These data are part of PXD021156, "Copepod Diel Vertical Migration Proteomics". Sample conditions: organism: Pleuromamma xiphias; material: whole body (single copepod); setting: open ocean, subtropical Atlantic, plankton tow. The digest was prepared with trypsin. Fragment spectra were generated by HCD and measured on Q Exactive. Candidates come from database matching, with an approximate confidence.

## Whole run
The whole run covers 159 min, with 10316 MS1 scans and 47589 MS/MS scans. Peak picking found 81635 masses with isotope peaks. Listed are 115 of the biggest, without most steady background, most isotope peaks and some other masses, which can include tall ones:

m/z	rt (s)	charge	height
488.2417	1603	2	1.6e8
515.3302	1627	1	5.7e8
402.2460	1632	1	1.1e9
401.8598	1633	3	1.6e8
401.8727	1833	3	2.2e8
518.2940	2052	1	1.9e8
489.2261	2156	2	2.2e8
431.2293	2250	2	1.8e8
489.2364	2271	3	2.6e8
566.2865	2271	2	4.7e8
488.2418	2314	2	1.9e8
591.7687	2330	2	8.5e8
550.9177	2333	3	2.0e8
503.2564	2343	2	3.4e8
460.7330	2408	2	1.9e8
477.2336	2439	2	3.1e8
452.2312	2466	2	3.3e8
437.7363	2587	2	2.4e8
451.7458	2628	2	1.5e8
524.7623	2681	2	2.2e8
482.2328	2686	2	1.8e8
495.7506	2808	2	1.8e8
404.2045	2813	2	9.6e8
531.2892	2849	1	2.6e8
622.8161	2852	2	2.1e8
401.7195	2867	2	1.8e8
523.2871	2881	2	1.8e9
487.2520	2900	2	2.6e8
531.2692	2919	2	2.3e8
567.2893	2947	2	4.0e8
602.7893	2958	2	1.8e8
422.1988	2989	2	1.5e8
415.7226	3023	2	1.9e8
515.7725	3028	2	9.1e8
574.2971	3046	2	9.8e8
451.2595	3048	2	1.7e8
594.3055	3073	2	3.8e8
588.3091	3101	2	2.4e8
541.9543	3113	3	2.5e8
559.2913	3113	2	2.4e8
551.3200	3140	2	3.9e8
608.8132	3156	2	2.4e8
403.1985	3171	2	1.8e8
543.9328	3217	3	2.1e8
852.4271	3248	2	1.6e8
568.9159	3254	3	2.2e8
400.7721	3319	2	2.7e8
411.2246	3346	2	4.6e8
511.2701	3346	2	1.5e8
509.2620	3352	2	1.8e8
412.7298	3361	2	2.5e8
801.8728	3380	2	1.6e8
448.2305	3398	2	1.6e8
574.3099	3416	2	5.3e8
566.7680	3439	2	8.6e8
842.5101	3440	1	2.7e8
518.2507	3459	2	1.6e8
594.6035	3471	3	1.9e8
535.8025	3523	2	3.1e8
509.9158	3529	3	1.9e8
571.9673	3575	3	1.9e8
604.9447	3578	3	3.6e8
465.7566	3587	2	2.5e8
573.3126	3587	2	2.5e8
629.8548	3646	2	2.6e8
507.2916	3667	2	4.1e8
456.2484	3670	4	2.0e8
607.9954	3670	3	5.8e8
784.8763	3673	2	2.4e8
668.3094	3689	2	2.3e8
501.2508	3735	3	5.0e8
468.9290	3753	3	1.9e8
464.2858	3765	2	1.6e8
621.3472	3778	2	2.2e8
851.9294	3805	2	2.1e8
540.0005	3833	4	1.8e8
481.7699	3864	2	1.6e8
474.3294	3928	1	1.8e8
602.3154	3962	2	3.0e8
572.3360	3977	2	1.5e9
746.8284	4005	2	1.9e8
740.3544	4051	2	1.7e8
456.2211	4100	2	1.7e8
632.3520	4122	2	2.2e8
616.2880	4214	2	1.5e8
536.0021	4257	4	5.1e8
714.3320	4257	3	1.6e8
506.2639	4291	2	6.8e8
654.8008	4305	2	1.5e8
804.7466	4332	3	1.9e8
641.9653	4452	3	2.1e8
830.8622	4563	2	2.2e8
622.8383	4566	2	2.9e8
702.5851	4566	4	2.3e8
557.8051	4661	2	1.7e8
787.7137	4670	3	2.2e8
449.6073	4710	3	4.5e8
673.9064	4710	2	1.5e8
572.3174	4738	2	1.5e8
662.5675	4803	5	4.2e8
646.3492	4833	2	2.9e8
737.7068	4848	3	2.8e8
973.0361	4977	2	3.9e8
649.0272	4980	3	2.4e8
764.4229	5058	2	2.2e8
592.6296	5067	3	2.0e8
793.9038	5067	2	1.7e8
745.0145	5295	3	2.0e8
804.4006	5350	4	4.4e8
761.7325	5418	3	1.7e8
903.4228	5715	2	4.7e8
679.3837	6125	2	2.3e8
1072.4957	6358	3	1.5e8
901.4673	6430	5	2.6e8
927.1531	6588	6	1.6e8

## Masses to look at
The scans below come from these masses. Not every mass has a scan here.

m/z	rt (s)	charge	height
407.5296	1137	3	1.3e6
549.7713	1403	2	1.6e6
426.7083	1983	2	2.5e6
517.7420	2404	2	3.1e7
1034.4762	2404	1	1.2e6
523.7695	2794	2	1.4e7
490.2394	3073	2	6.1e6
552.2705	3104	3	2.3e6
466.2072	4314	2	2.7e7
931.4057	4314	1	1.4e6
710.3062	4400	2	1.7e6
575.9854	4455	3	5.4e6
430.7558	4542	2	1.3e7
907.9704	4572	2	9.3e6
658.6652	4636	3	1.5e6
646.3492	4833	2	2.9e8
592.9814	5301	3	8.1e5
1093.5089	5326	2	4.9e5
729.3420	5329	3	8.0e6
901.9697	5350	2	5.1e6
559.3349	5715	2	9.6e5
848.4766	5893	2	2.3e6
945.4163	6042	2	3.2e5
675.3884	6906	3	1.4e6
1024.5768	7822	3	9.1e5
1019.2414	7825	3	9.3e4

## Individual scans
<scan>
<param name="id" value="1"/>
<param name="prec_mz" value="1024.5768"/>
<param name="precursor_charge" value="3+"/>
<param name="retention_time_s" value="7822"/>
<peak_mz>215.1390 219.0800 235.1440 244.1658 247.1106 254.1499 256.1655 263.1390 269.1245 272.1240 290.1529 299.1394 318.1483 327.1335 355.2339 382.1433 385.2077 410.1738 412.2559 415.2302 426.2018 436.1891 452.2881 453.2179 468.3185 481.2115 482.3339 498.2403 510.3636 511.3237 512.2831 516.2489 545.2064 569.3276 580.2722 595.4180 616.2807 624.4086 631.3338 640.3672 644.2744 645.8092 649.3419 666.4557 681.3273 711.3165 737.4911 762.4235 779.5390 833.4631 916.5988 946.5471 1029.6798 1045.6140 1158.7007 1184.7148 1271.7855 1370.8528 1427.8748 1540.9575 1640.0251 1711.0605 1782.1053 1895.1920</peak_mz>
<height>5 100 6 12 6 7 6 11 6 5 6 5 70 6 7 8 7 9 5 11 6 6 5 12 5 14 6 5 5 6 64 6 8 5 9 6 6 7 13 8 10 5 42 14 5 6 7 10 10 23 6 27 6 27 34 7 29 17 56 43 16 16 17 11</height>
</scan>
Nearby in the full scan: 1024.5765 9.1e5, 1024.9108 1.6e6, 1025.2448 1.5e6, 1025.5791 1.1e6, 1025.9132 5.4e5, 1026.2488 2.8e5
Fragment assignments:
244.1658 y2+ +PK
415.2302 y4+ +GN
512.2831 y5+ +P
649.3419 y6+ +H
762.4235 y7+ +I
833.4631 y8+ +A
946.5471 y9+ +L
1045.6140 y10+ +V
1158.7007 y11+ +L
1271.7855 y12+ +I
1370.8528 y13+ +V
1427.8748 y14+ +G
1540.9575 y15+ +L
1640.0251 y16+ +V
1711.0605 y17+ +A
1782.1053 y18+ +A
1895.1920 y19+ +I
219.0800 b2+ +AM[+15.9949]
318.1483 b3+ +V
481.2115 b4+ +Y
644.2744 b5+ +Y
254.1499 b3-CH4SO+
711.3165 b6-CH4SO+
290.1529 a3+
453.2179 a4+
616.2807 a5+
215.1390 int(TI)
235.1440 int(VY-CO)
247.1106 int(M[+15.9949]V)
256.1655 int(IAA)
263.1390 int(VY)
269.1245 int(PGN)
299.1394 int(YY-CO)
327.1335 int(YY)
355.2339 int(IAAV)
382.1433 int(YMS)
410.1738 int(M[+15.9949]VY)
426.2018 int(VYY)
545.2064 int(YYMS)
Call: AM[+15.9949]VYYMSTTIIAAVLGVILVLAIHPGNPK (0.99)

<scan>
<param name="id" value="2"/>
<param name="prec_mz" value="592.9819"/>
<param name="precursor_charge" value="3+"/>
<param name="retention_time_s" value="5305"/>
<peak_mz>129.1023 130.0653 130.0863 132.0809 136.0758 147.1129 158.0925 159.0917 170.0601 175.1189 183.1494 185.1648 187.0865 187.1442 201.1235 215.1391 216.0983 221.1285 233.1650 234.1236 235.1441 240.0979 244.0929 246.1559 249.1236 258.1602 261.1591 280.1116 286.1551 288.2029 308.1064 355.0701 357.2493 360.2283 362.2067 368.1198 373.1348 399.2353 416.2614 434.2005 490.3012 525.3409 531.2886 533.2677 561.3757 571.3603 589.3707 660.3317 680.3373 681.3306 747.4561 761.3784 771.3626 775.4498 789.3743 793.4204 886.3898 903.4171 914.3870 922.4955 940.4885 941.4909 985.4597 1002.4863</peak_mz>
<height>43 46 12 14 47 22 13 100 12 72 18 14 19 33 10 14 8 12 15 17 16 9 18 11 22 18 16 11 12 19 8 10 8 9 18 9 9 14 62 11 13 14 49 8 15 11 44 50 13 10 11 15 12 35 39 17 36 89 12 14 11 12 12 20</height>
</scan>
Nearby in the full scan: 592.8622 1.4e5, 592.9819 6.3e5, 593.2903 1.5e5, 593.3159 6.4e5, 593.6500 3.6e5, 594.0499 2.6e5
Fragment assignments:
175.1189 y1+ +R
288.2029 y2+ +L
416.2614 y3+ +Q
531.2886 y4+ +D
660.3317 y5+ +E
789.3743 y6+ +E
903.4171 y7+ +N
1002.4863 y8+ +V
490.3012 b4+
589.3707 b5+ +V
775.4498 b6+ +W
158.0925 y1-NH3+
399.2353 y3-NH3+
771.3626 y6-H2O+
886.3898 y7-NH3+
985.4597 y8-NH3+
571.3603 b5-H2O+
561.3757 a5+
747.4561 a6+
216.0983 int(NE-CO)
221.1285 int(TF-CO)
233.1650 int(FL-CO)
244.0929 int(NE)
249.1236 int(TF)
258.1602 int(VW-CO)
261.1591 int(FL)
286.1551 int(VW)
360.2283 int(FLV)
362.2067 int(TFL)
373.1348 int(NEE)
159.0917 W immonium
Call: KTFLVWVNEEDQLR (0.50); else KTFLVWVNEEDQIR (0.50)
I/L variants: identical fragment masses.

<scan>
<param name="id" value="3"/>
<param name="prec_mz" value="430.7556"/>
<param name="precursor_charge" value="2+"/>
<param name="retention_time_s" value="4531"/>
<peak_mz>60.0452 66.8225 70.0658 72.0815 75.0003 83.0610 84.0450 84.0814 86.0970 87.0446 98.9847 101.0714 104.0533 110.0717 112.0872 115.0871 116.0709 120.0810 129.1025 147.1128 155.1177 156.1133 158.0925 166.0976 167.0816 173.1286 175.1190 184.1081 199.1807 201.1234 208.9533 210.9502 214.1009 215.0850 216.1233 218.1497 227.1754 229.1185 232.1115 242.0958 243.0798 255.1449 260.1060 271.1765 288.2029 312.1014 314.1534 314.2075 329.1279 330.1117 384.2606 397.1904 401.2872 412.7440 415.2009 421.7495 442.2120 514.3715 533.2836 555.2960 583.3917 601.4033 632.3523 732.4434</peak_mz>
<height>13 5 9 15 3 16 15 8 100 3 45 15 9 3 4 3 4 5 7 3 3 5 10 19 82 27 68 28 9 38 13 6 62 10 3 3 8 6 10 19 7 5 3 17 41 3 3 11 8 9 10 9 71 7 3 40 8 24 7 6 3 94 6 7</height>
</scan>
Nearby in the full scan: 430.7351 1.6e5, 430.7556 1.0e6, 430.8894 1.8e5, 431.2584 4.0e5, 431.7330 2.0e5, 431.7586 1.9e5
Fragment assignments:
175.1190 y1+ +R
288.2029 y2+ +L
401.2872 y3+ +L
514.3715 y4+ +L
601.4033 y5+ +S
732.4434 y6+ +M
260.1060 b2+ +QM
158.0925 y1-NH3+
271.1765 y2-NH3+
384.2606 y3-NH3+
583.3917 y5-H2O+
242.0958 b2-H2O+
243.0798 b2-NH3+
329.1279 b3-H2O+
330.1117 b3-NH3+
442.2120 b4-H2O+
555.2960 b5-H2O+
101.0714 a1+
232.1115 a2+
421.7495 precursor-H2O++
173.1286 int(SL-CO)
199.1807 int(LL-CO)
201.1234 int(SL)
227.1754 int(LL)
314.2075 int(SLL)
60.0452 S immonium
84.0450 Q-NH3 immonium
86.0970 L/I immonium
104.0533 M immonium
112.0872 R-NH3 immonium
Call: QMSLLLR (0.98)

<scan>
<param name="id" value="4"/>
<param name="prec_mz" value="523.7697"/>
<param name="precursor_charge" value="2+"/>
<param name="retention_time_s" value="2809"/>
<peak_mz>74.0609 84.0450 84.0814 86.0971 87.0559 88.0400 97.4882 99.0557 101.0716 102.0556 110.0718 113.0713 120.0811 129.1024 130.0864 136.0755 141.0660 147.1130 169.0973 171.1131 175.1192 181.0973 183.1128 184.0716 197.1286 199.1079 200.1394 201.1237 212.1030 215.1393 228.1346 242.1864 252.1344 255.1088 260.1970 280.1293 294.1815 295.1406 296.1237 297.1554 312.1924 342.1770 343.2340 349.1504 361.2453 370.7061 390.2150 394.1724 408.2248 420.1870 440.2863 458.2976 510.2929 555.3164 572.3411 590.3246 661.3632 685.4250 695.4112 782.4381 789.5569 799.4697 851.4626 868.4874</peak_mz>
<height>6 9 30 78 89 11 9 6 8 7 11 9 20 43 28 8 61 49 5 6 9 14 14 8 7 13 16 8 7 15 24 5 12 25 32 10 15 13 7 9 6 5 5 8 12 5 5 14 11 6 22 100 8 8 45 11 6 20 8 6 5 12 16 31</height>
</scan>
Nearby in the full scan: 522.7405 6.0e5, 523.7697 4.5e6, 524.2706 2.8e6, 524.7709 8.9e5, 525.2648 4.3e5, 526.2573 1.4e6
Fragment assignments: none made
Call: unknown

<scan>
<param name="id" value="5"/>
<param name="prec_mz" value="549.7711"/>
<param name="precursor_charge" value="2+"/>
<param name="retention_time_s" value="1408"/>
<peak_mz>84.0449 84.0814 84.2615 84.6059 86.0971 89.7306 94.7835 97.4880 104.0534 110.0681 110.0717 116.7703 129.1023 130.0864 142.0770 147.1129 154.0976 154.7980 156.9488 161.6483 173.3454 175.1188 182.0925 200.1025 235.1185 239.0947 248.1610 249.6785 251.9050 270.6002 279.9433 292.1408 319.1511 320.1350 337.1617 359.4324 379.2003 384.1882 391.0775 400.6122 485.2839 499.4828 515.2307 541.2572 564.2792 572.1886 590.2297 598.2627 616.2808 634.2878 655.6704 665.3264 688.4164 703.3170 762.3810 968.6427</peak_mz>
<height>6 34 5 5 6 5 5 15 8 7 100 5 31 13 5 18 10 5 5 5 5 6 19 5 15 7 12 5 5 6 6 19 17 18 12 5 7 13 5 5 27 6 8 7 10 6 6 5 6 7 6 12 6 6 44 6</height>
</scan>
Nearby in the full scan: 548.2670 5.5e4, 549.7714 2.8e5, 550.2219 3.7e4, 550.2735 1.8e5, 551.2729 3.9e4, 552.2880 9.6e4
Fragment assignments: none made
Call: unassigned

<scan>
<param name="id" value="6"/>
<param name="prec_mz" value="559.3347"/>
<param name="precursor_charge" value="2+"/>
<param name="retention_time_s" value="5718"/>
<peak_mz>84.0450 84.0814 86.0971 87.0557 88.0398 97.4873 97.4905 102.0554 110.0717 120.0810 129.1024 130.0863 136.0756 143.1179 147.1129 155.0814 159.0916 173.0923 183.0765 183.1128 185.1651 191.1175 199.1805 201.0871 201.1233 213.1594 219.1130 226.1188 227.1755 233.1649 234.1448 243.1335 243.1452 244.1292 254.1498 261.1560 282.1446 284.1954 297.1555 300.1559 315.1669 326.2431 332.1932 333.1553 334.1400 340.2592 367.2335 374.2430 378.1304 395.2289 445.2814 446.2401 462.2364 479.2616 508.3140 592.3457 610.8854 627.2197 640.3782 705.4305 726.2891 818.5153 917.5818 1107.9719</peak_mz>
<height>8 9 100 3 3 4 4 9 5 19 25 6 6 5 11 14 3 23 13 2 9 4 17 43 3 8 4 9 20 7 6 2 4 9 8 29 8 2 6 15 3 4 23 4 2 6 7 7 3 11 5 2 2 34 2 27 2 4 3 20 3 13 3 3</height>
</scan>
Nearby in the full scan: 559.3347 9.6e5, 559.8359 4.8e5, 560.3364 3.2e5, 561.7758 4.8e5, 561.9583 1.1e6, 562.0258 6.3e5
Fragment assignments: none made
Call: unassigned

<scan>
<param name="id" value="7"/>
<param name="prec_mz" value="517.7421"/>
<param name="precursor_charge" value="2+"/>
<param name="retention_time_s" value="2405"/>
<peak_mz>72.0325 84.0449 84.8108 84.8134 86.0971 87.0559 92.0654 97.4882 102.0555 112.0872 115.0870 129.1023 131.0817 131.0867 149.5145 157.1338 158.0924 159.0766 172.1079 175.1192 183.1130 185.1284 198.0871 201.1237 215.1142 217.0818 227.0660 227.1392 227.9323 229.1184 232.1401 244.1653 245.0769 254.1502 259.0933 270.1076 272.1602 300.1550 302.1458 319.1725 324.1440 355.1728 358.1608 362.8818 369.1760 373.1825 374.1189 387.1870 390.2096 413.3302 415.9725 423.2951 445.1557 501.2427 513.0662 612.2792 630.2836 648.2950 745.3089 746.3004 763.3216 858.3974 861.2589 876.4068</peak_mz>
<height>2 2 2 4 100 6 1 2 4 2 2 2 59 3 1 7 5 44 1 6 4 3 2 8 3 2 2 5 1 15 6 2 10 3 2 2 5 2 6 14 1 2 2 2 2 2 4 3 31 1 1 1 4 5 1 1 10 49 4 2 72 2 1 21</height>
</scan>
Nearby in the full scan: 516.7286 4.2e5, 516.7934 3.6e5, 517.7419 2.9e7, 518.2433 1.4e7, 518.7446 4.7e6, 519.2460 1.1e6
Fragment assignments:
175.1192 y1+ +R
390.2096 y3+ +SQ
648.2950 y5+ +EE
763.3216 y6+ +D
876.4068 y7+ +I
159.0766 b2+ +GT
272.1602 b3+ +I
387.1870 b4+ +D
158.0924 y1-NH3+
373.1825 y3-NH3+
501.2427 y4-H2O+
630.2836 y5-H2O+
745.3089 y6-H2O+
746.3004 y6-NH3+
858.3974 y7-H2O+
254.1502 b3-H2O+
369.1760 b4-H2O+
131.0817 a2+
244.1653 a3+
201.1237 int(ID-CO)
217.0818 int(ES)
227.0660 int(DE-H2O)
229.1184 int(ID)
245.0769 int(DE)
259.0933 int(EE)
358.1608 int(IDE)
374.1189 int(DEE)
84.0449 E-H2O immonium
86.0971 L/I immonium
102.0555 E immonium
112.0872 R-NH3 immonium
Call: GTIDEESQR (0.85); else something unlisted (0.15)

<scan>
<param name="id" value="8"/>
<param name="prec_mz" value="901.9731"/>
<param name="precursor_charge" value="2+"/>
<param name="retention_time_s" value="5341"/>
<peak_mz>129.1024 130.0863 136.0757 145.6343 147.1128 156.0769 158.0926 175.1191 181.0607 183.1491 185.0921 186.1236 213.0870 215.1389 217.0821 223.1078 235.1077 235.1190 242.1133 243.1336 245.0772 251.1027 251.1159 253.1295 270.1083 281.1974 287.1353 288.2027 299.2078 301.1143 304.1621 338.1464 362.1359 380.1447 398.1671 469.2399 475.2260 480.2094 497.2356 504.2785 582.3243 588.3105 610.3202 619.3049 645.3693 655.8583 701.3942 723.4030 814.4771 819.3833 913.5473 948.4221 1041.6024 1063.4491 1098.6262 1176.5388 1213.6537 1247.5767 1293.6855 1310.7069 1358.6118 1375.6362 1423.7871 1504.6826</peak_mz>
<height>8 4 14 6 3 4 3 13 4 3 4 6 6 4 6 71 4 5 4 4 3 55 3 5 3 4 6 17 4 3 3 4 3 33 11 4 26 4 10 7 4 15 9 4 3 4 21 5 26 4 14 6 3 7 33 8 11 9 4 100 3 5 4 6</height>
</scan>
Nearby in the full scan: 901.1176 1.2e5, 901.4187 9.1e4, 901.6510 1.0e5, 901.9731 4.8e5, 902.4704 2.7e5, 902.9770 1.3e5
Fragment assignments:
175.1191 y1+ +R
304.1621 y2+ +E
475.2260 y4+ +GN
588.3105 y5+ +I
701.3942 y6+ +I
814.4771 y7+ +I
913.5473 y8+ +V
1041.6024 y9+ +Q
1098.6262 y10+ +G
1213.6537 y11+ +D
1310.7069 y12+ +P
655.8583 y12++
1423.7871 y13+ +L
251.1027 b2+ +SY
380.1447 b3+ +E
158.0926 y1-NH3+
287.1353 y2-NH3+
1293.6855 y12-NH3+
362.1359 b3-H2O+
223.1078 a2+
185.0921 int(PD-CO)
213.0870 int(PD)
215.1389 int(EL-CO)
243.1336 int(EL)
270.1083 int(PDG)
301.1143 int(DGQ)
398.1671 int(PDGQ)
497.2356 int(PDGQV)
610.3202 int(PDGQVI)
136.0757 Y immonium
Call: SYELPDGQVIIIGNER (0.99)

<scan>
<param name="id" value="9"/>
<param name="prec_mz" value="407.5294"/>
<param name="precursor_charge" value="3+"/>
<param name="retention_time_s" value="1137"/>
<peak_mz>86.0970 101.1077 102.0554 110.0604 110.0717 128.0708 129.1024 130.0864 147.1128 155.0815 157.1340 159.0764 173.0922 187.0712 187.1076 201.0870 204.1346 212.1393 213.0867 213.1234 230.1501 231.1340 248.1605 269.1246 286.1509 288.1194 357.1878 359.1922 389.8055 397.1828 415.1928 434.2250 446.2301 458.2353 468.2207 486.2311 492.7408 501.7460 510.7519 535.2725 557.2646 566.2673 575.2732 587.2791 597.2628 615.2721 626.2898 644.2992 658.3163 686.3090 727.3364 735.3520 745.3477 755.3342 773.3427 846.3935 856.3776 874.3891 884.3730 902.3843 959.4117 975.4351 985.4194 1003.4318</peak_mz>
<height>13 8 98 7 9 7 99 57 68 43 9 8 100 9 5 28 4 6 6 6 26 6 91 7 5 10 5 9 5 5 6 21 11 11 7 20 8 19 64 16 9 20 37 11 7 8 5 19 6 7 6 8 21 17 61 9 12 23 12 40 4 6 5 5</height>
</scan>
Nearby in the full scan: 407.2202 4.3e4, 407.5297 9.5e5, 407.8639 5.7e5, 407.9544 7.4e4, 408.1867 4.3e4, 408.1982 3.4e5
Fragment assignments: none made
Call: unknown

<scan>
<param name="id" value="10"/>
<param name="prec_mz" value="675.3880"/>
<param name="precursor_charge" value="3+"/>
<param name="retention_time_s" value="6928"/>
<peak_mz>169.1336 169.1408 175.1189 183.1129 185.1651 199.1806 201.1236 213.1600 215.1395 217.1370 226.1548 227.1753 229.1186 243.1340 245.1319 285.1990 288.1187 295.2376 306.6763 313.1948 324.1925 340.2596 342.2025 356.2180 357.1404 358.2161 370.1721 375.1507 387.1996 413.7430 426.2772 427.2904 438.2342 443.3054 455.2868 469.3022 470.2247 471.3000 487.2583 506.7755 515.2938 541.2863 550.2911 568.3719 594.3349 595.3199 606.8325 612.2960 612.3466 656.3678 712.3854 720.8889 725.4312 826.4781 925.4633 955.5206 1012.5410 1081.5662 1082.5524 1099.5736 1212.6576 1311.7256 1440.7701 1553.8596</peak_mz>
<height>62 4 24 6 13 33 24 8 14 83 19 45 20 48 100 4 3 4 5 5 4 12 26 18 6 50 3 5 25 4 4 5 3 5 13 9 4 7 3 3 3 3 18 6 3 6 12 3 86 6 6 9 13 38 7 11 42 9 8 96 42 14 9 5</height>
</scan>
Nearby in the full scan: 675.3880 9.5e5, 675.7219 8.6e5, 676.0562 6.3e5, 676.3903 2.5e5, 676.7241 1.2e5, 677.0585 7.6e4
Fragment assignments:
175.1189 y1+ +R
387.1996 y3+ +PD
515.2938 y4+ +K
612.3466 y5+ +P
306.6763 y5++
725.4312 y6+ +L
826.4781 y7+ +T
413.7430 y7++
955.5206 y8+ +E
1012.5410 y9+ +G
506.7755 y9++
1099.5736 y10+ +S
550.2911 y10++
1212.6576 y11+ +I
606.8325 y11++
1311.7256 y12+ +V
656.3678 y12++
1440.7701 y13+ +E
720.8889 y13++
1553.8596 y14+ +L
245.1319 b2+ +LM
358.2161 b3+ +L
471.3000 b4+ +L
370.1721 y3-NH3+
594.3349 y5-H2O+
595.3199 y5-NH3+
1081.5662 y10-H2O+
1082.5524 y10-NH3+
541.2863 y10-H2O++
217.1370 a2+
443.3054 a4+
183.1129 int(IS-H2O)
185.1651 int(VI-CO)
199.1806 int(LL-CO)
201.1236 int(IS)
213.1600 int(VI)
215.1395 int(TL)
226.1548 int(PK)
227.1753 int(LL)
229.1186 int(EV)
243.1340 int(LE)
288.1187 int(GET)
324.1925 int(LEV-H2O)
340.2596 int(LLL)
342.2025 int(LEV)
356.2180 int(LLE)
375.1507 int(SGET)
438.2342 int(PKPD)
455.2868 int(LLEV)
469.3022 int(LLLE)
Call: LMLLLEVISGETLPKPDR (0.99)

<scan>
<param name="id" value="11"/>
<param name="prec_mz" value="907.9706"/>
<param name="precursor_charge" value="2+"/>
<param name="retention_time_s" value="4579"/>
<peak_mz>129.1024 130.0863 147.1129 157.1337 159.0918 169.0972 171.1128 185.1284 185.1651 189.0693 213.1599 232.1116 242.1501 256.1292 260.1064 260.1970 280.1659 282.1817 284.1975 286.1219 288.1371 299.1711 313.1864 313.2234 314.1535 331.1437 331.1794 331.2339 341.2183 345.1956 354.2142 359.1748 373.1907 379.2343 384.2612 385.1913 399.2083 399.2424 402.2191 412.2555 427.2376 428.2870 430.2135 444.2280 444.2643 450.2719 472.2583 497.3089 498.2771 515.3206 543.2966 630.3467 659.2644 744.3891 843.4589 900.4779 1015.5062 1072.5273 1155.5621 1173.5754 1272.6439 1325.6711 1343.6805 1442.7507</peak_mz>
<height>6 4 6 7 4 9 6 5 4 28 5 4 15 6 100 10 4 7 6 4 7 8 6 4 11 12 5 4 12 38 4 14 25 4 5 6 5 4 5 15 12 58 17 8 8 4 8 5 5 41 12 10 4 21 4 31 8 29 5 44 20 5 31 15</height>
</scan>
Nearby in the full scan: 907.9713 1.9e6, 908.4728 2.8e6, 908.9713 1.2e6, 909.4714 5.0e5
Fragment assignments:
147.1129 y1+ +K
260.1970 y2+ +L
331.2339 y3+ +A
428.2870 y4+ +P
515.3206 y5+ +S
630.3467 y6+ +D
744.3891 y7+ +N
843.4589 y8+ +V
900.4779 y9+ +G
1015.5062 y10+ +D
1072.5273 y11+ +G
1173.5754 y12+ +T
1272.6439 y13+ +V
1343.6805 y14+ +A
1442.7507 y15+ +V
189.0693 b2+ +MG
260.1064 b3+ +A
373.1907 b4+ +I
472.2583 b5+ +V
543.2966 b6+ +A
129.1024 y1-H2O+
130.0863 y1-NH3+
313.2234 y3-H2O+
497.3089 y5-H2O+
1155.5621 y12-H2O+
1325.6711 y14-H2O+
232.1116 a3+
345.1956 a4+
444.2643 a5+
157.1337 int(AI-CO)
169.0972 int(PA)
171.1128 int(VA)
185.1284 int(AI)
185.1651 int(IV-CO)
213.1599 int(IV)
242.1501 int(GAI)
256.1292 int(SPA)
282.1817 int(PAL)
284.1975 int(AIV)
341.2183 int(GAIV)
Call: MGAIVAVTGDGVNDSPALK (0.99)

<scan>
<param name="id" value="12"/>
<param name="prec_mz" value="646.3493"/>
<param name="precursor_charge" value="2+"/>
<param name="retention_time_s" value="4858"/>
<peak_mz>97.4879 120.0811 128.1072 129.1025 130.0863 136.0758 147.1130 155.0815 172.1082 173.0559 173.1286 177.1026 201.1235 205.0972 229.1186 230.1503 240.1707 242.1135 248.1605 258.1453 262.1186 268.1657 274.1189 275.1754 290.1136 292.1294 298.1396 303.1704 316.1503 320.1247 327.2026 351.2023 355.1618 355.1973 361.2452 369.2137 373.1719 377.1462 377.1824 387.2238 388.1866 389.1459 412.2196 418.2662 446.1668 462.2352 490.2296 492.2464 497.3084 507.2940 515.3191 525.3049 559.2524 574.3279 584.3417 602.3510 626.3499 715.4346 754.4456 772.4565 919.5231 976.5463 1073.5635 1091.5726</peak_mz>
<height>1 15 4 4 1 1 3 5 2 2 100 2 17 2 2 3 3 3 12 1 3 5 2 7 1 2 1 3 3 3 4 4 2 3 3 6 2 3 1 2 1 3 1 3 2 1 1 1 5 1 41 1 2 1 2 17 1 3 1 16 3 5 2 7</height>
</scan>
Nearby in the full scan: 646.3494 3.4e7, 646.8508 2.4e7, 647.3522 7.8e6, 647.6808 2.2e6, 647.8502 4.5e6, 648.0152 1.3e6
Fragment assignments:
147.1130 y1+ +K
248.1605 y2+ +T
361.2452 y3+ +I
418.2662 y4+ +G
515.3191 y5+ +P
602.3510 y6+ +S
715.4346 y7+ +L
772.4565 y8+ +G
919.5231 y9+ +F
976.5463 y10+ +G
1091.5726 y11+ +D
201.1235 b2+ +SI
316.1503 b3+ +D
373.1719 b4+ +G
129.1025 y1-H2O+
130.0863 y1-NH3+
230.1503 y2-H2O+
497.3084 y5-H2O+
584.3417 y6-H2O+
754.4456 y8-H2O+
1073.5635 y11-H2O+
298.1396 b3-H2O+
355.1618 b4-H2O+
559.2524 b6-H2O+
173.1286 a2+
155.0815 int(PG)
173.0559 int(DG)
177.1026 int(GF-CO)
205.0972 int(GF)
229.1186 int(ID)
242.1135 int(SPG)
258.1453 int(GLS)
262.1186 int(GFG)
268.1657 int(PGI)
320.1247 int(DGF)
355.1973 int(GLSP)
369.2137 int(PGIT)
377.1462 int(DGFG)
120.0811 F immonium
Call: SIDGFGLSPGITK (0.99)

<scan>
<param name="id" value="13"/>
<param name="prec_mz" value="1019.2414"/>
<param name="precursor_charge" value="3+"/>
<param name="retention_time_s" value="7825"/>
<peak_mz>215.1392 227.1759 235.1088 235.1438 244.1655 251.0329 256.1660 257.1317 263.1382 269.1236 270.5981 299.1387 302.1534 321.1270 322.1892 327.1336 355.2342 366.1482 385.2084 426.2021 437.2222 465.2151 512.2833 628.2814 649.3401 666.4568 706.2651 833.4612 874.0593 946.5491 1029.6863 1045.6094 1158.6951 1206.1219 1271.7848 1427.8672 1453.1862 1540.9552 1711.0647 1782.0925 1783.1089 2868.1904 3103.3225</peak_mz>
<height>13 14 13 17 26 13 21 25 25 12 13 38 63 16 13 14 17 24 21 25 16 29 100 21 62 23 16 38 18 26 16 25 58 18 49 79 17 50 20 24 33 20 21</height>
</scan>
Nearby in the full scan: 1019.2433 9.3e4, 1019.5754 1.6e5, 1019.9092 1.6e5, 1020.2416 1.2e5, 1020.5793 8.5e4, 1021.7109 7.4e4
Against scan 1, this peptide measures about 16.01 Da lighter. Recurring here: that scan's y9+, y10+, y11+, y12+, y14+, y15+, y17+ and y18+. Shifted by that mass: scan 1's b4+ to 465.2151, b5+ to 628.2814.
Fragment assignments:
244.1655 y2+ +PK
512.2833 y5+ +PGN
649.3401 y6+ +H
833.4612 y8+ +AI
946.5491 y9+ +L
1045.6094 y10+ +V
1158.6951 y11+ +L
1271.7848 y12+ +I
1427.8672 y14+ +GV
1540.9552 y15+ +L
1711.0647 y17+ +AV
1782.0925 y18+ +A
302.1534 b3+ +AMV
465.2151 b4+ +Y
628.2814 b5+ +Y
437.2222 a4+
215.1392 int(TI)
227.1759 int(II)
235.1438 int(VY-CO)
256.1660 int(IAA)
263.1382 int(VY)
269.1236 int(PGN)
299.1387 int(YY-CO)
322.1892 int(AIH)
327.1336 int(YY)
355.2342 int(IAAV)
426.2021 int(VYY)
1783.1089 y18+ isotope
Call: AMVYYMSTTIIAAVLGVILVLAIHPGNPK (0.99)

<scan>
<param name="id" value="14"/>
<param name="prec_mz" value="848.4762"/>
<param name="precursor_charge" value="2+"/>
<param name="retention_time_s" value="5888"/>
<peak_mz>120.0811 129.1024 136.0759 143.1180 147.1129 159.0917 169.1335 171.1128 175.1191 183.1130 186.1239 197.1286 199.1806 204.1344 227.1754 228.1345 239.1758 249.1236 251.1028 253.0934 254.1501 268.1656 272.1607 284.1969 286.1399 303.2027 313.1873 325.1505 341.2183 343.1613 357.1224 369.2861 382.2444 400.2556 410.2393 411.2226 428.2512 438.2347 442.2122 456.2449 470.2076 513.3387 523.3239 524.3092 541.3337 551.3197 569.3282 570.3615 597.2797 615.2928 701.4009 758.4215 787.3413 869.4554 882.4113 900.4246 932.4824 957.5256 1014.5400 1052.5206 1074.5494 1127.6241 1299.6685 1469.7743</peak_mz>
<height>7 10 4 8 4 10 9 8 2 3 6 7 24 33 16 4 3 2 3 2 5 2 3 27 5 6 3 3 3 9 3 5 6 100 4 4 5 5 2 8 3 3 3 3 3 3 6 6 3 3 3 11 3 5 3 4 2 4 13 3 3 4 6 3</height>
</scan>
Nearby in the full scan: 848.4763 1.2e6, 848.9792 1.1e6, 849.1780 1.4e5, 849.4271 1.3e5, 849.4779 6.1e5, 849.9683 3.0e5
Fragment assignments:
147.1129 y1+ +K
204.1344 y2+ +G
303.2027 y3+ +V
400.2556 y4+ +P
513.3387 y5+ +I
570.3615 y6+ +G
701.4009 y7+ +M
758.4215 y8+ +G
957.5256 y10+ +AQ
1014.5400 y11+ +G
1127.6241 y12+ +L
1299.6685 y14+ +GD
1469.7743 y16+ +GL
227.1754 b2+ +IL
284.1969 b3+ +G
569.3282 b6+ +LGD
129.1024 y1-H2O+
186.1239 y2-H2O+
382.2444 y4-H2O+
869.4554 y9-NH3+
551.3197 b6-H2O+
199.1806 a2+
541.3337 a6+
143.1180 int(LG-CO)
169.1335 int(PV-CO)
171.1128 int(LG)
197.1286 int(PV)
228.1345 int(GLG)
254.1501 int(PVG)
268.1656 int(GIP)
286.1399 int(LGD)
341.2183 int(LGLG)
343.1613 int(GLGD)
Call: ILGLGDLGAQGMGIPVGK (0.99)

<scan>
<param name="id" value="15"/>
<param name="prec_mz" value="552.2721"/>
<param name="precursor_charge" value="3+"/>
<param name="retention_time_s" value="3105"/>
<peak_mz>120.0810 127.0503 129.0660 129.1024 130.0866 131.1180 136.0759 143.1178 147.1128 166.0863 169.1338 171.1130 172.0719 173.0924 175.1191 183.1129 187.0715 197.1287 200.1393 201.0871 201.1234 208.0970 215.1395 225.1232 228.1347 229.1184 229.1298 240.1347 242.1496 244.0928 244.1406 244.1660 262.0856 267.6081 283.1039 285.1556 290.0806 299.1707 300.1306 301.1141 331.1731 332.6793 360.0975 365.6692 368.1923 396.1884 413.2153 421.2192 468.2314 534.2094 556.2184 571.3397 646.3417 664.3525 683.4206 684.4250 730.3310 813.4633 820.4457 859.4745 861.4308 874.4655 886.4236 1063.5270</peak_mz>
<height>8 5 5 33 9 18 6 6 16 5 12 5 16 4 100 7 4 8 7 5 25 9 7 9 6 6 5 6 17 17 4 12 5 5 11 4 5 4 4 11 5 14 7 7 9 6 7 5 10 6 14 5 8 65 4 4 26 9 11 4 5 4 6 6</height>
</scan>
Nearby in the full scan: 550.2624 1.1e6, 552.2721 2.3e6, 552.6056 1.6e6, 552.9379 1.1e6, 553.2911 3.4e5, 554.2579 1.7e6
Fragment assignments: none made
Call: unidentified

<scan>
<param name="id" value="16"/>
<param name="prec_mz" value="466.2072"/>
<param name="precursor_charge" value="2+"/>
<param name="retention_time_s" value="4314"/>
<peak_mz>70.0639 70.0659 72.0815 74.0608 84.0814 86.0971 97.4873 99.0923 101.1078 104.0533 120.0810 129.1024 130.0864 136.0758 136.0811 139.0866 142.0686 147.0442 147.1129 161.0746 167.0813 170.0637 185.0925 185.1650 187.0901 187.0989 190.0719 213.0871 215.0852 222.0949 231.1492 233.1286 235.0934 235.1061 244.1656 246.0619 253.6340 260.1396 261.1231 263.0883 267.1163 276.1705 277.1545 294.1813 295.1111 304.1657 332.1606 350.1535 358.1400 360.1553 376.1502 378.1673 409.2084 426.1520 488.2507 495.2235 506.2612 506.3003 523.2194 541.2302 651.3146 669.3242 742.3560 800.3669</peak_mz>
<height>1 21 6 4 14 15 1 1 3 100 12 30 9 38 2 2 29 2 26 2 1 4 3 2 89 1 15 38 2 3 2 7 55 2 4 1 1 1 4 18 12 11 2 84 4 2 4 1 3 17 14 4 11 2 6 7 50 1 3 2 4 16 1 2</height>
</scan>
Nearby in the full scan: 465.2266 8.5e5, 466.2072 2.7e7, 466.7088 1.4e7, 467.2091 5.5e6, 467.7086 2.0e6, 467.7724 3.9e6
Fragment assignments:
147.1129 y1+ +K
294.1813 y2+ +F
409.2084 y3+ +D
506.2612 y4+ +P
253.6340 y4++
669.3242 y5+ +Y
800.3669 y6+ +M
263.0883 b2+ +MM
426.1520 b3+ +Y
129.1024 y1-H2O+
130.0864 y1-NH3+
276.1705 y2-H2O+
277.1545 y2-NH3+
488.2507 y4-H2O+
651.3146 y5-H2O+
235.0934 a2+
185.0925 int(PD-CO)
213.0871 int(PD)
233.1286 int(YP-CO)
261.1231 int(YP)
267.1163 int(MY-CO)
295.1111 int(MY)
360.1553 int(PDF)
376.1502 int(YPD)
523.2194 int(YPDF)
70.0659 P immonium
84.0814 K-NH3 immonium
101.1078 K immonium
104.0533 M immonium
120.0810 F immonium
136.0758 Y immonium
Call: MMYPDFK (0.99)

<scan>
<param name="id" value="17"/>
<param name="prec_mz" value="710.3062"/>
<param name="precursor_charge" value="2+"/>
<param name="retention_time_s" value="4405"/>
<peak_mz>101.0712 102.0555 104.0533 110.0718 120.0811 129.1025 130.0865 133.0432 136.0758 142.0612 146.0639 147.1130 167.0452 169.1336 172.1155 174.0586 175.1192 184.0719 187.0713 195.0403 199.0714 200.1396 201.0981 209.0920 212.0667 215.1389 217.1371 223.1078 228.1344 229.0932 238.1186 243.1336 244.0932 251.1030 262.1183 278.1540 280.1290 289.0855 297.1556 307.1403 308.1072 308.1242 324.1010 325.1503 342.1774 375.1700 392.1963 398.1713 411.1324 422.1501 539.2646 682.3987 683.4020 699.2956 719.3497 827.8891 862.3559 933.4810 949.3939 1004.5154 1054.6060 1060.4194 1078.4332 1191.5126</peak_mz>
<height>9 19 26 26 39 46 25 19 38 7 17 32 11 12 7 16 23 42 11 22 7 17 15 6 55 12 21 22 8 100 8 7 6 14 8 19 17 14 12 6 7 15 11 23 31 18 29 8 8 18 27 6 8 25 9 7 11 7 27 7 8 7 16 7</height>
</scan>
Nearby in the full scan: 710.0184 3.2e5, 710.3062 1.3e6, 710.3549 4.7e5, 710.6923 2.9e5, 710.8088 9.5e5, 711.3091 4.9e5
Fragment assignments:
147.1130 y1+ +K
278.1540 y2+ +M
392.1963 y3+ +N
539.2646 y4+ +F
699.2956 y5+ +C[+57.0215]
862.3559 y6+ +Y
949.3939 y7+ +S
1078.4332 y8+ +E
1191.5126 y9+ +L
229.0932 b2+ +NN
342.1774 b3+ +L
129.1025 y1-H2O+
130.0865 y1-NH3+
375.1700 y3-NH3+
1060.4194 y8-H2O+
212.0667 b2-NH3+
325.1503 b3-NH3+
201.0981 a2+
200.1396 int(NL-CO)
215.1389 int(LE-CO)
223.1078 int(SY-CO)
228.1344 int(NL)
243.1336 int(LE)
251.1030 int(SY)
262.1183 int(FN)
308.1072 int(C[+57.0215]F)
324.1010 int(YC[+57.0215])
411.1324 int(SYC[+57.0215])
422.1501 int(C[+57.0215]FN)
102.0555 E immonium
104.0533 M immonium
120.0811 F immonium
133.0432 C(cam) immonium
136.0758 Y immonium
Call: NNLESYC[+57.0215]FNMK (0.99)

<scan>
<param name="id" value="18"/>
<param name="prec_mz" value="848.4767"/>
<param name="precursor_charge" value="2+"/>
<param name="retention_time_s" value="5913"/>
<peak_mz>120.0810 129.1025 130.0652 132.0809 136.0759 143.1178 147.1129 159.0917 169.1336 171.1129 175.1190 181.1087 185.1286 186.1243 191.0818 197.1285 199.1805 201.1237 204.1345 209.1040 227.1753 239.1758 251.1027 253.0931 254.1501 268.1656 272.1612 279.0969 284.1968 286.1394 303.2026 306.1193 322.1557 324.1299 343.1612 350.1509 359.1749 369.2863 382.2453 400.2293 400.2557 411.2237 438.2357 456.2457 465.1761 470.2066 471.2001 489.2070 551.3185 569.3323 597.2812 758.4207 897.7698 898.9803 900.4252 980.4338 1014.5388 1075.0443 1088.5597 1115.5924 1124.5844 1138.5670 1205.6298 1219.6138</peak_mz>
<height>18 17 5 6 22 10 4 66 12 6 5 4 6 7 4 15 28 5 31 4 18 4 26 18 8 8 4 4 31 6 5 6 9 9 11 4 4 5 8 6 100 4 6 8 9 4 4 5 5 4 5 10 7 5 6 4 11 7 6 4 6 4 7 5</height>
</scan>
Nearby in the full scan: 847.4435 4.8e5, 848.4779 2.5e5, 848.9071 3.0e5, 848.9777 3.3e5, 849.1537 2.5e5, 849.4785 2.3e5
The same precursor as scan 14 and at about the same time. The peaks in common include that scan's b3+, b6+, y1+, y2+, y3+, y4+, y8+ and y11+.
Fragment assignments:
147.1129 y1+ +K
204.1345 y2+ +G
303.2026 y3+ +V
400.2557 y4+ +P
758.4207 y8+
1014.5388 y11+ +GAQ
227.1753 b2+ +IL
284.1968 b3+ +G
569.3323 b6+ +LGD
129.1025 y1-H2O+
186.1243 y2-H2O+
382.2453 y4-H2O+
551.3185 b6-H2O+
199.1805 a2+
254.1501 int(PVG)
268.1656 int(GIP)
286.1394 int(LGD)
343.1612 int(GLGD)
359.1749 int(GMGI)
Call: ILGLGDLGAQGMGIPVGK (0.99)

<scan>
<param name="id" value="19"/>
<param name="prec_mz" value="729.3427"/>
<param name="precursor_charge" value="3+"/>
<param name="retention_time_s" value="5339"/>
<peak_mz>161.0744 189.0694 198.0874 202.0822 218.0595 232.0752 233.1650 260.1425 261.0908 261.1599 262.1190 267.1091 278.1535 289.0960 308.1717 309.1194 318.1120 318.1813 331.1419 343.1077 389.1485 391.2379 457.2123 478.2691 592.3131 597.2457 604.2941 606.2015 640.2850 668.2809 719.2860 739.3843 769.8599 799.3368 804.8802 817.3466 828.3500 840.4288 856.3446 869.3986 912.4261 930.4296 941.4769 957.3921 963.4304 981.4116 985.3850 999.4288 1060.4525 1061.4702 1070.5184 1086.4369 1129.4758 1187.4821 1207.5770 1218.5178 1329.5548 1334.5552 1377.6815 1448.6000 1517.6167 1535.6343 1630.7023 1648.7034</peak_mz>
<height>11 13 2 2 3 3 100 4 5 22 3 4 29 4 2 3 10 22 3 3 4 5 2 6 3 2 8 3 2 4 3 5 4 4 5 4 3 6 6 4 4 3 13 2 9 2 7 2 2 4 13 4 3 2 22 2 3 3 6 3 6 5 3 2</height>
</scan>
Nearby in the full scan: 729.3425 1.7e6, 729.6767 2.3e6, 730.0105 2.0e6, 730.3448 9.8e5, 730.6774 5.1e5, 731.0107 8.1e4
Fragment assignments:
278.1535 y2+ +MK
391.2379 y3+ +I
478.2691 y4+ +S
592.3131 y5+ +N
739.3843 y6+ +F
840.4288 y7+ +T
941.4769 y8+ +T
1070.5184 y9+ +E
1207.5770 y10+ +H
604.2941 y10++
1377.6815 y12+ +GI
804.8802 y14++ +AC[+57.0215]
869.3986 y15++ +E
963.4304 y17++ +GM
261.1599 b2+ +FL
318.1813 b3+ +G
260.1425 y2-H2O+
233.1650 a2+
161.0744 int(GM-CO)
189.0694 int(GM)
202.0822 int(NS)
218.0595 int(C[+57.0215]G)
232.0752 int(AC[+57.0215])
261.0908 int(ME)
262.1190 int(FN)
267.1091 int(HE)
289.0960 int(AC[+57.0215]G)
308.1717 int(GIH)
318.1120 int(GME)
331.1419 int(C[+57.0215]GI)
389.1485 int(GMEA)
Call: FLGMEAC[+57.0215]GIHETTFNSIMK (0.99)

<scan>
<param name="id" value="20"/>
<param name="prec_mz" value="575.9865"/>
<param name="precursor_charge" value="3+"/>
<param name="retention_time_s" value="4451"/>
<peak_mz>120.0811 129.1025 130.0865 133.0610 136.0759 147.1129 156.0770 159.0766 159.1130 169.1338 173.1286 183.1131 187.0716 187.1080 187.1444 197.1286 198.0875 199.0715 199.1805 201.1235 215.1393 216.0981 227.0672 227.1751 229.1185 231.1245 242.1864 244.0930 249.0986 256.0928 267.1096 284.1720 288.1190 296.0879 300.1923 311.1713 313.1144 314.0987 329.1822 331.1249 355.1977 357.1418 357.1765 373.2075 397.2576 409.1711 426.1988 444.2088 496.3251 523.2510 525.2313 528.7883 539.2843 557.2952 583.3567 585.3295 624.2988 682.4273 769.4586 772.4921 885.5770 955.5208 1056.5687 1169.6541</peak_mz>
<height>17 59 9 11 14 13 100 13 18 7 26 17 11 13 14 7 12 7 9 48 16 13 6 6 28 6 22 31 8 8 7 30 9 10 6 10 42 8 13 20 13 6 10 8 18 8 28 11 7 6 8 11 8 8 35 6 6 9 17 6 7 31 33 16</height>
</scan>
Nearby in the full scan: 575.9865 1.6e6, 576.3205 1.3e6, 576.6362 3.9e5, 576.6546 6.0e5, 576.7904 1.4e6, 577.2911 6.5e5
Fragment assignments:
156.0770 y1+ +H
284.1720 y2+ +K
397.2576 y3+ +I
496.3251 y4+ +V
583.3567 y5+ +S
682.4273 y6+ +V
769.4586 y7+ +S
955.5208 y9+ +GE
1056.5687 y10+ +T
528.7883 y10++
1169.6541 y11+ +L
585.3295 y11++
229.1185 b2+ +ID
357.1765 b3+ +Q
444.2088 b4+ +S
557.2952 b5+ +I
426.1988 b4-H2O+
539.2843 b5-H2O+
201.1235 a2+
329.1822 a3+
159.0766 int(TG)
159.1130 int(SV-CO)
187.0716 int(GE)
187.1080 int(SV)
187.1444 int(LT-CO)
197.1286 int(LT-H2O)
198.0875 int(QS-H2O)
199.1805 int(IL-CO)
215.1393 int(LT)
216.0981 int(QS)
227.1751 int(IL)
242.1864 int(IK)
244.0930 int(DQ)
288.1190 int(TGE)
300.1923 int(SVI)
313.1144 int(DQS-H2O)
331.1249 int(DQS)
373.2075 int(SVSV)
Call: IDQSILTGESVSVIKH (0.99)

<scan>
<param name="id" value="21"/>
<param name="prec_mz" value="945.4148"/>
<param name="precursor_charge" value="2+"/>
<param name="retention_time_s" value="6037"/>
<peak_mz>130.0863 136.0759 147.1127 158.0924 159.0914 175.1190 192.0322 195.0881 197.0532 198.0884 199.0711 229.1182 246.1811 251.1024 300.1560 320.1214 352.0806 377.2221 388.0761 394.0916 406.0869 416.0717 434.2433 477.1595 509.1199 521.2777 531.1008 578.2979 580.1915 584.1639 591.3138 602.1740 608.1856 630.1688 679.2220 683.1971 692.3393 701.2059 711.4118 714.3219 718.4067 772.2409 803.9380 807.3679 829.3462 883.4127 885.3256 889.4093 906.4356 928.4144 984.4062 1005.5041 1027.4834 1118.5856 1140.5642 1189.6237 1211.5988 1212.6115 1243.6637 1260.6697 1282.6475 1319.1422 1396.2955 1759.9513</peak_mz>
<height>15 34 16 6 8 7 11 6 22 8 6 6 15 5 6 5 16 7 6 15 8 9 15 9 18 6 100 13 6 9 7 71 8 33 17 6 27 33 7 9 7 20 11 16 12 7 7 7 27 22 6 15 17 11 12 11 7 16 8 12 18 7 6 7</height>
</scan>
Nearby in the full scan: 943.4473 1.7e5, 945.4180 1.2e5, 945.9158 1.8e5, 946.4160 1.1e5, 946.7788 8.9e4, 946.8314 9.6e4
Fragment assignments:
147.1127 y1+ +K
246.1811 y2+ +V
377.2221 y3+ +M
434.2433 y4+ +G
521.2777 y5+ +S
578.2979 y6+ +G
692.3393 y7+ +N
807.3679 y8+ +D
906.4356 y9+ +V
1005.5041 y10+ +V
1118.5856 y11+ +L
772.2409 b7+
885.3256 b8+ +L
984.4062 b9+ +V
130.0863 y1-NH3+
889.4093 y9-NH3+
Call: C[+39.9949]DDDVSPLVVDNGSGMVK (0.65); else something unlisted (0.35)

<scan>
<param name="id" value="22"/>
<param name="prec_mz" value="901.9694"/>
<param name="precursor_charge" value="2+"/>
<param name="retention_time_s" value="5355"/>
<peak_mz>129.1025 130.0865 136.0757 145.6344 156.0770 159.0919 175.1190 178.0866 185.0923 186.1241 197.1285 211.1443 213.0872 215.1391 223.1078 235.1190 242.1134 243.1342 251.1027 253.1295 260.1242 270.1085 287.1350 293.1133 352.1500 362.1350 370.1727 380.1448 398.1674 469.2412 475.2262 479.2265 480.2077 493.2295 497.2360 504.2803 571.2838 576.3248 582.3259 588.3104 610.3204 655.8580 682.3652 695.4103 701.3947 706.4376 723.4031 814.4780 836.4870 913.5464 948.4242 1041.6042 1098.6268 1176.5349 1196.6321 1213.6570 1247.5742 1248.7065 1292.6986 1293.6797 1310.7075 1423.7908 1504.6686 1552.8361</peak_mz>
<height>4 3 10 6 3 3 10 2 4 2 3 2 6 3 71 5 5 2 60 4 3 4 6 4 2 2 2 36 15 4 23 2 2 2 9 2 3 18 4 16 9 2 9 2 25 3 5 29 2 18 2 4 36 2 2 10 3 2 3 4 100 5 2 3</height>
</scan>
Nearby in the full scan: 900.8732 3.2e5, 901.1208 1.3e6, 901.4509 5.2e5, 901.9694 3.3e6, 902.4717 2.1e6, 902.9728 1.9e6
The same precursor as scan 8 and at about the same time. Recurring here: scan 8's y7+, y8+, y9+, y10+, y11+, y12+, y12++ and y13+.
Fragment assignments:
175.1190 y1+ +R
475.2262 y4+ +GNE
588.3104 y5+ +I
701.3947 y6+ +I
814.4780 y7+ +I
913.5464 y8+ +V
1041.6042 y9+ +Q
1098.6268 y10+ +G
1213.6570 y11+ +D
1310.7075 y12+ +P
655.8580 y12++
1423.7908 y13+ +L
1552.8361 y14+ +E
251.1027 b2+ +SY
380.1448 b3+ +E
493.2295 b4+ +L
287.1350 y2-NH3+
571.2838 y5-NH3+
1196.6321 y11-NH3+
1292.6986 y12-H2O+
1293.6797 y12-NH3+
362.1350 b3-H2O+
223.1078 a2+
352.1500 a3+
185.0923 int(PD-CO)
211.1443 int(LP)
213.0872 int(PD)
215.1391 int(EL-CO)
243.1342 int(EL)
270.1085 int(PDG)
293.1133 int(YE)
398.1674 int(PDGQ)
497.2360 int(PDGQV)
610.3204 int(PDGQVI)
136.0757 Y immonium
Call: SYELPDGQVIIIGNER (0.99)

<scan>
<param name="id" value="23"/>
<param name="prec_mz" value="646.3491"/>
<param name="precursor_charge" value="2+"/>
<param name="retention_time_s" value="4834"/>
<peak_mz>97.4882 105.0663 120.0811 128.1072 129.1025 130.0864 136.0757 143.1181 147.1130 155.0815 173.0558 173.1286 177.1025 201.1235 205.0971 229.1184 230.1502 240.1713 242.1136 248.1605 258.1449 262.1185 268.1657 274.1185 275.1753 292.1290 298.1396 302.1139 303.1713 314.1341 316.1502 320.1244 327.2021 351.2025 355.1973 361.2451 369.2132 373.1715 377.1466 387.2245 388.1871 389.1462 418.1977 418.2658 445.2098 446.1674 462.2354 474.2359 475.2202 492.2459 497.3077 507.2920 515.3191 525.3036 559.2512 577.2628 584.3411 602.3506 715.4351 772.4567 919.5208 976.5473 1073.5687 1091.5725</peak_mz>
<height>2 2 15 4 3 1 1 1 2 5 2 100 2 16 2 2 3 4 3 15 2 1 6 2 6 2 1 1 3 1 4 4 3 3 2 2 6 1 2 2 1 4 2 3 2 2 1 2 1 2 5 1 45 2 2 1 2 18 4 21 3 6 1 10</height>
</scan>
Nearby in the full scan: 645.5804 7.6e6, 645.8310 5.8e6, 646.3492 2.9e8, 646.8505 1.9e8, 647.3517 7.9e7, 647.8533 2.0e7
The same precursor as scan 12 and at about the same time. Shared peaks include scan 12's y4+, y5+, y6+, y7+, y8+, y9+, y10+ and y11+.
Fragment assignments:
147.1130 y1+ +K
248.1605 y2+ +T
361.2451 y3+ +I
418.2658 y4+ +G
515.3191 y5+ +P
602.3506 y6+ +S
715.4351 y7+ +L
772.4567 y8+ +G
919.5208 y9+ +F
976.5473 y10+ +G
1091.5725 y11+ +D
201.1235 b2+ +SI
316.1502 b3+ +D
373.1715 b4+ +G
577.2628 b6+ +FG
129.1025 y1-H2O+
130.0864 y1-NH3+
230.1502 y2-H2O+
497.3077 y5-H2O+
584.3411 y6-H2O+
1073.5687 y11-H2O+
298.1396 b3-H2O+
559.2512 b6-H2O+
173.1286 a2+
155.0815 int(PG)
173.0558 int(DG)
177.1025 int(GF-CO)
205.0971 int(GF)
229.1184 int(ID)
242.1136 int(SPG)
258.1449 int(GLS)
262.1185 int(GFG)
268.1657 int(PGI)
320.1244 int(DGF)
355.1973 int(GLSP)
369.2132 int(PGIT)
377.1466 int(DGFG)
120.0811 F immonium
Call: SIDGFGLSPGITK (0.99)

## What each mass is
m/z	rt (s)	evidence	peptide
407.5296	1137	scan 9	unknown
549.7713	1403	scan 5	unknown
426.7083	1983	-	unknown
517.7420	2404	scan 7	GTIDEESQR
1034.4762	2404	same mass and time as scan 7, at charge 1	GTIDEESQR
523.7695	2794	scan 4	unknown
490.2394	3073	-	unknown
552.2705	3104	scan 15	unknown
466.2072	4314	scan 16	MMYPDFK
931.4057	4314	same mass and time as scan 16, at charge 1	MMYPDFK
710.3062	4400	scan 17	NNLESYC[+57.0215]FNMK
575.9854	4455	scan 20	IDQSILTGESVSVIKH
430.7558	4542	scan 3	QMSLLLR
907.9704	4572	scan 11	MGAIVAVTGDGVNDSPALK
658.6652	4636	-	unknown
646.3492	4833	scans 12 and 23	SIDGFGLSPGITK
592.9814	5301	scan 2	KTFLVWVNEEDQLR (I or L uncertain)
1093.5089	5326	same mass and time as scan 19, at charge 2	FLGMEAC[+57.0215]GIHETTFNSIMK
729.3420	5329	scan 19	FLGMEAC[+57.0215]GIHETTFNSIMK
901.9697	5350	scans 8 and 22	SYELPDGQVIIIGNER
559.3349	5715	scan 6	unknown
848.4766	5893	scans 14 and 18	ILGLGDLGAQGMGIPVGK
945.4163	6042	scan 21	C[+39.9949]DDDVSPLVVDNGSGMVK (uncertain)
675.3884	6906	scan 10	LMLLLEVISGETLPKPDR
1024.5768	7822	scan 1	AM[+15.9949]VYYMSTTIIAAVLGVILVLAIHPGNPK
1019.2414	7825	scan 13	AMVYYMSTTIIAAVLGVILVLAIHPGNPK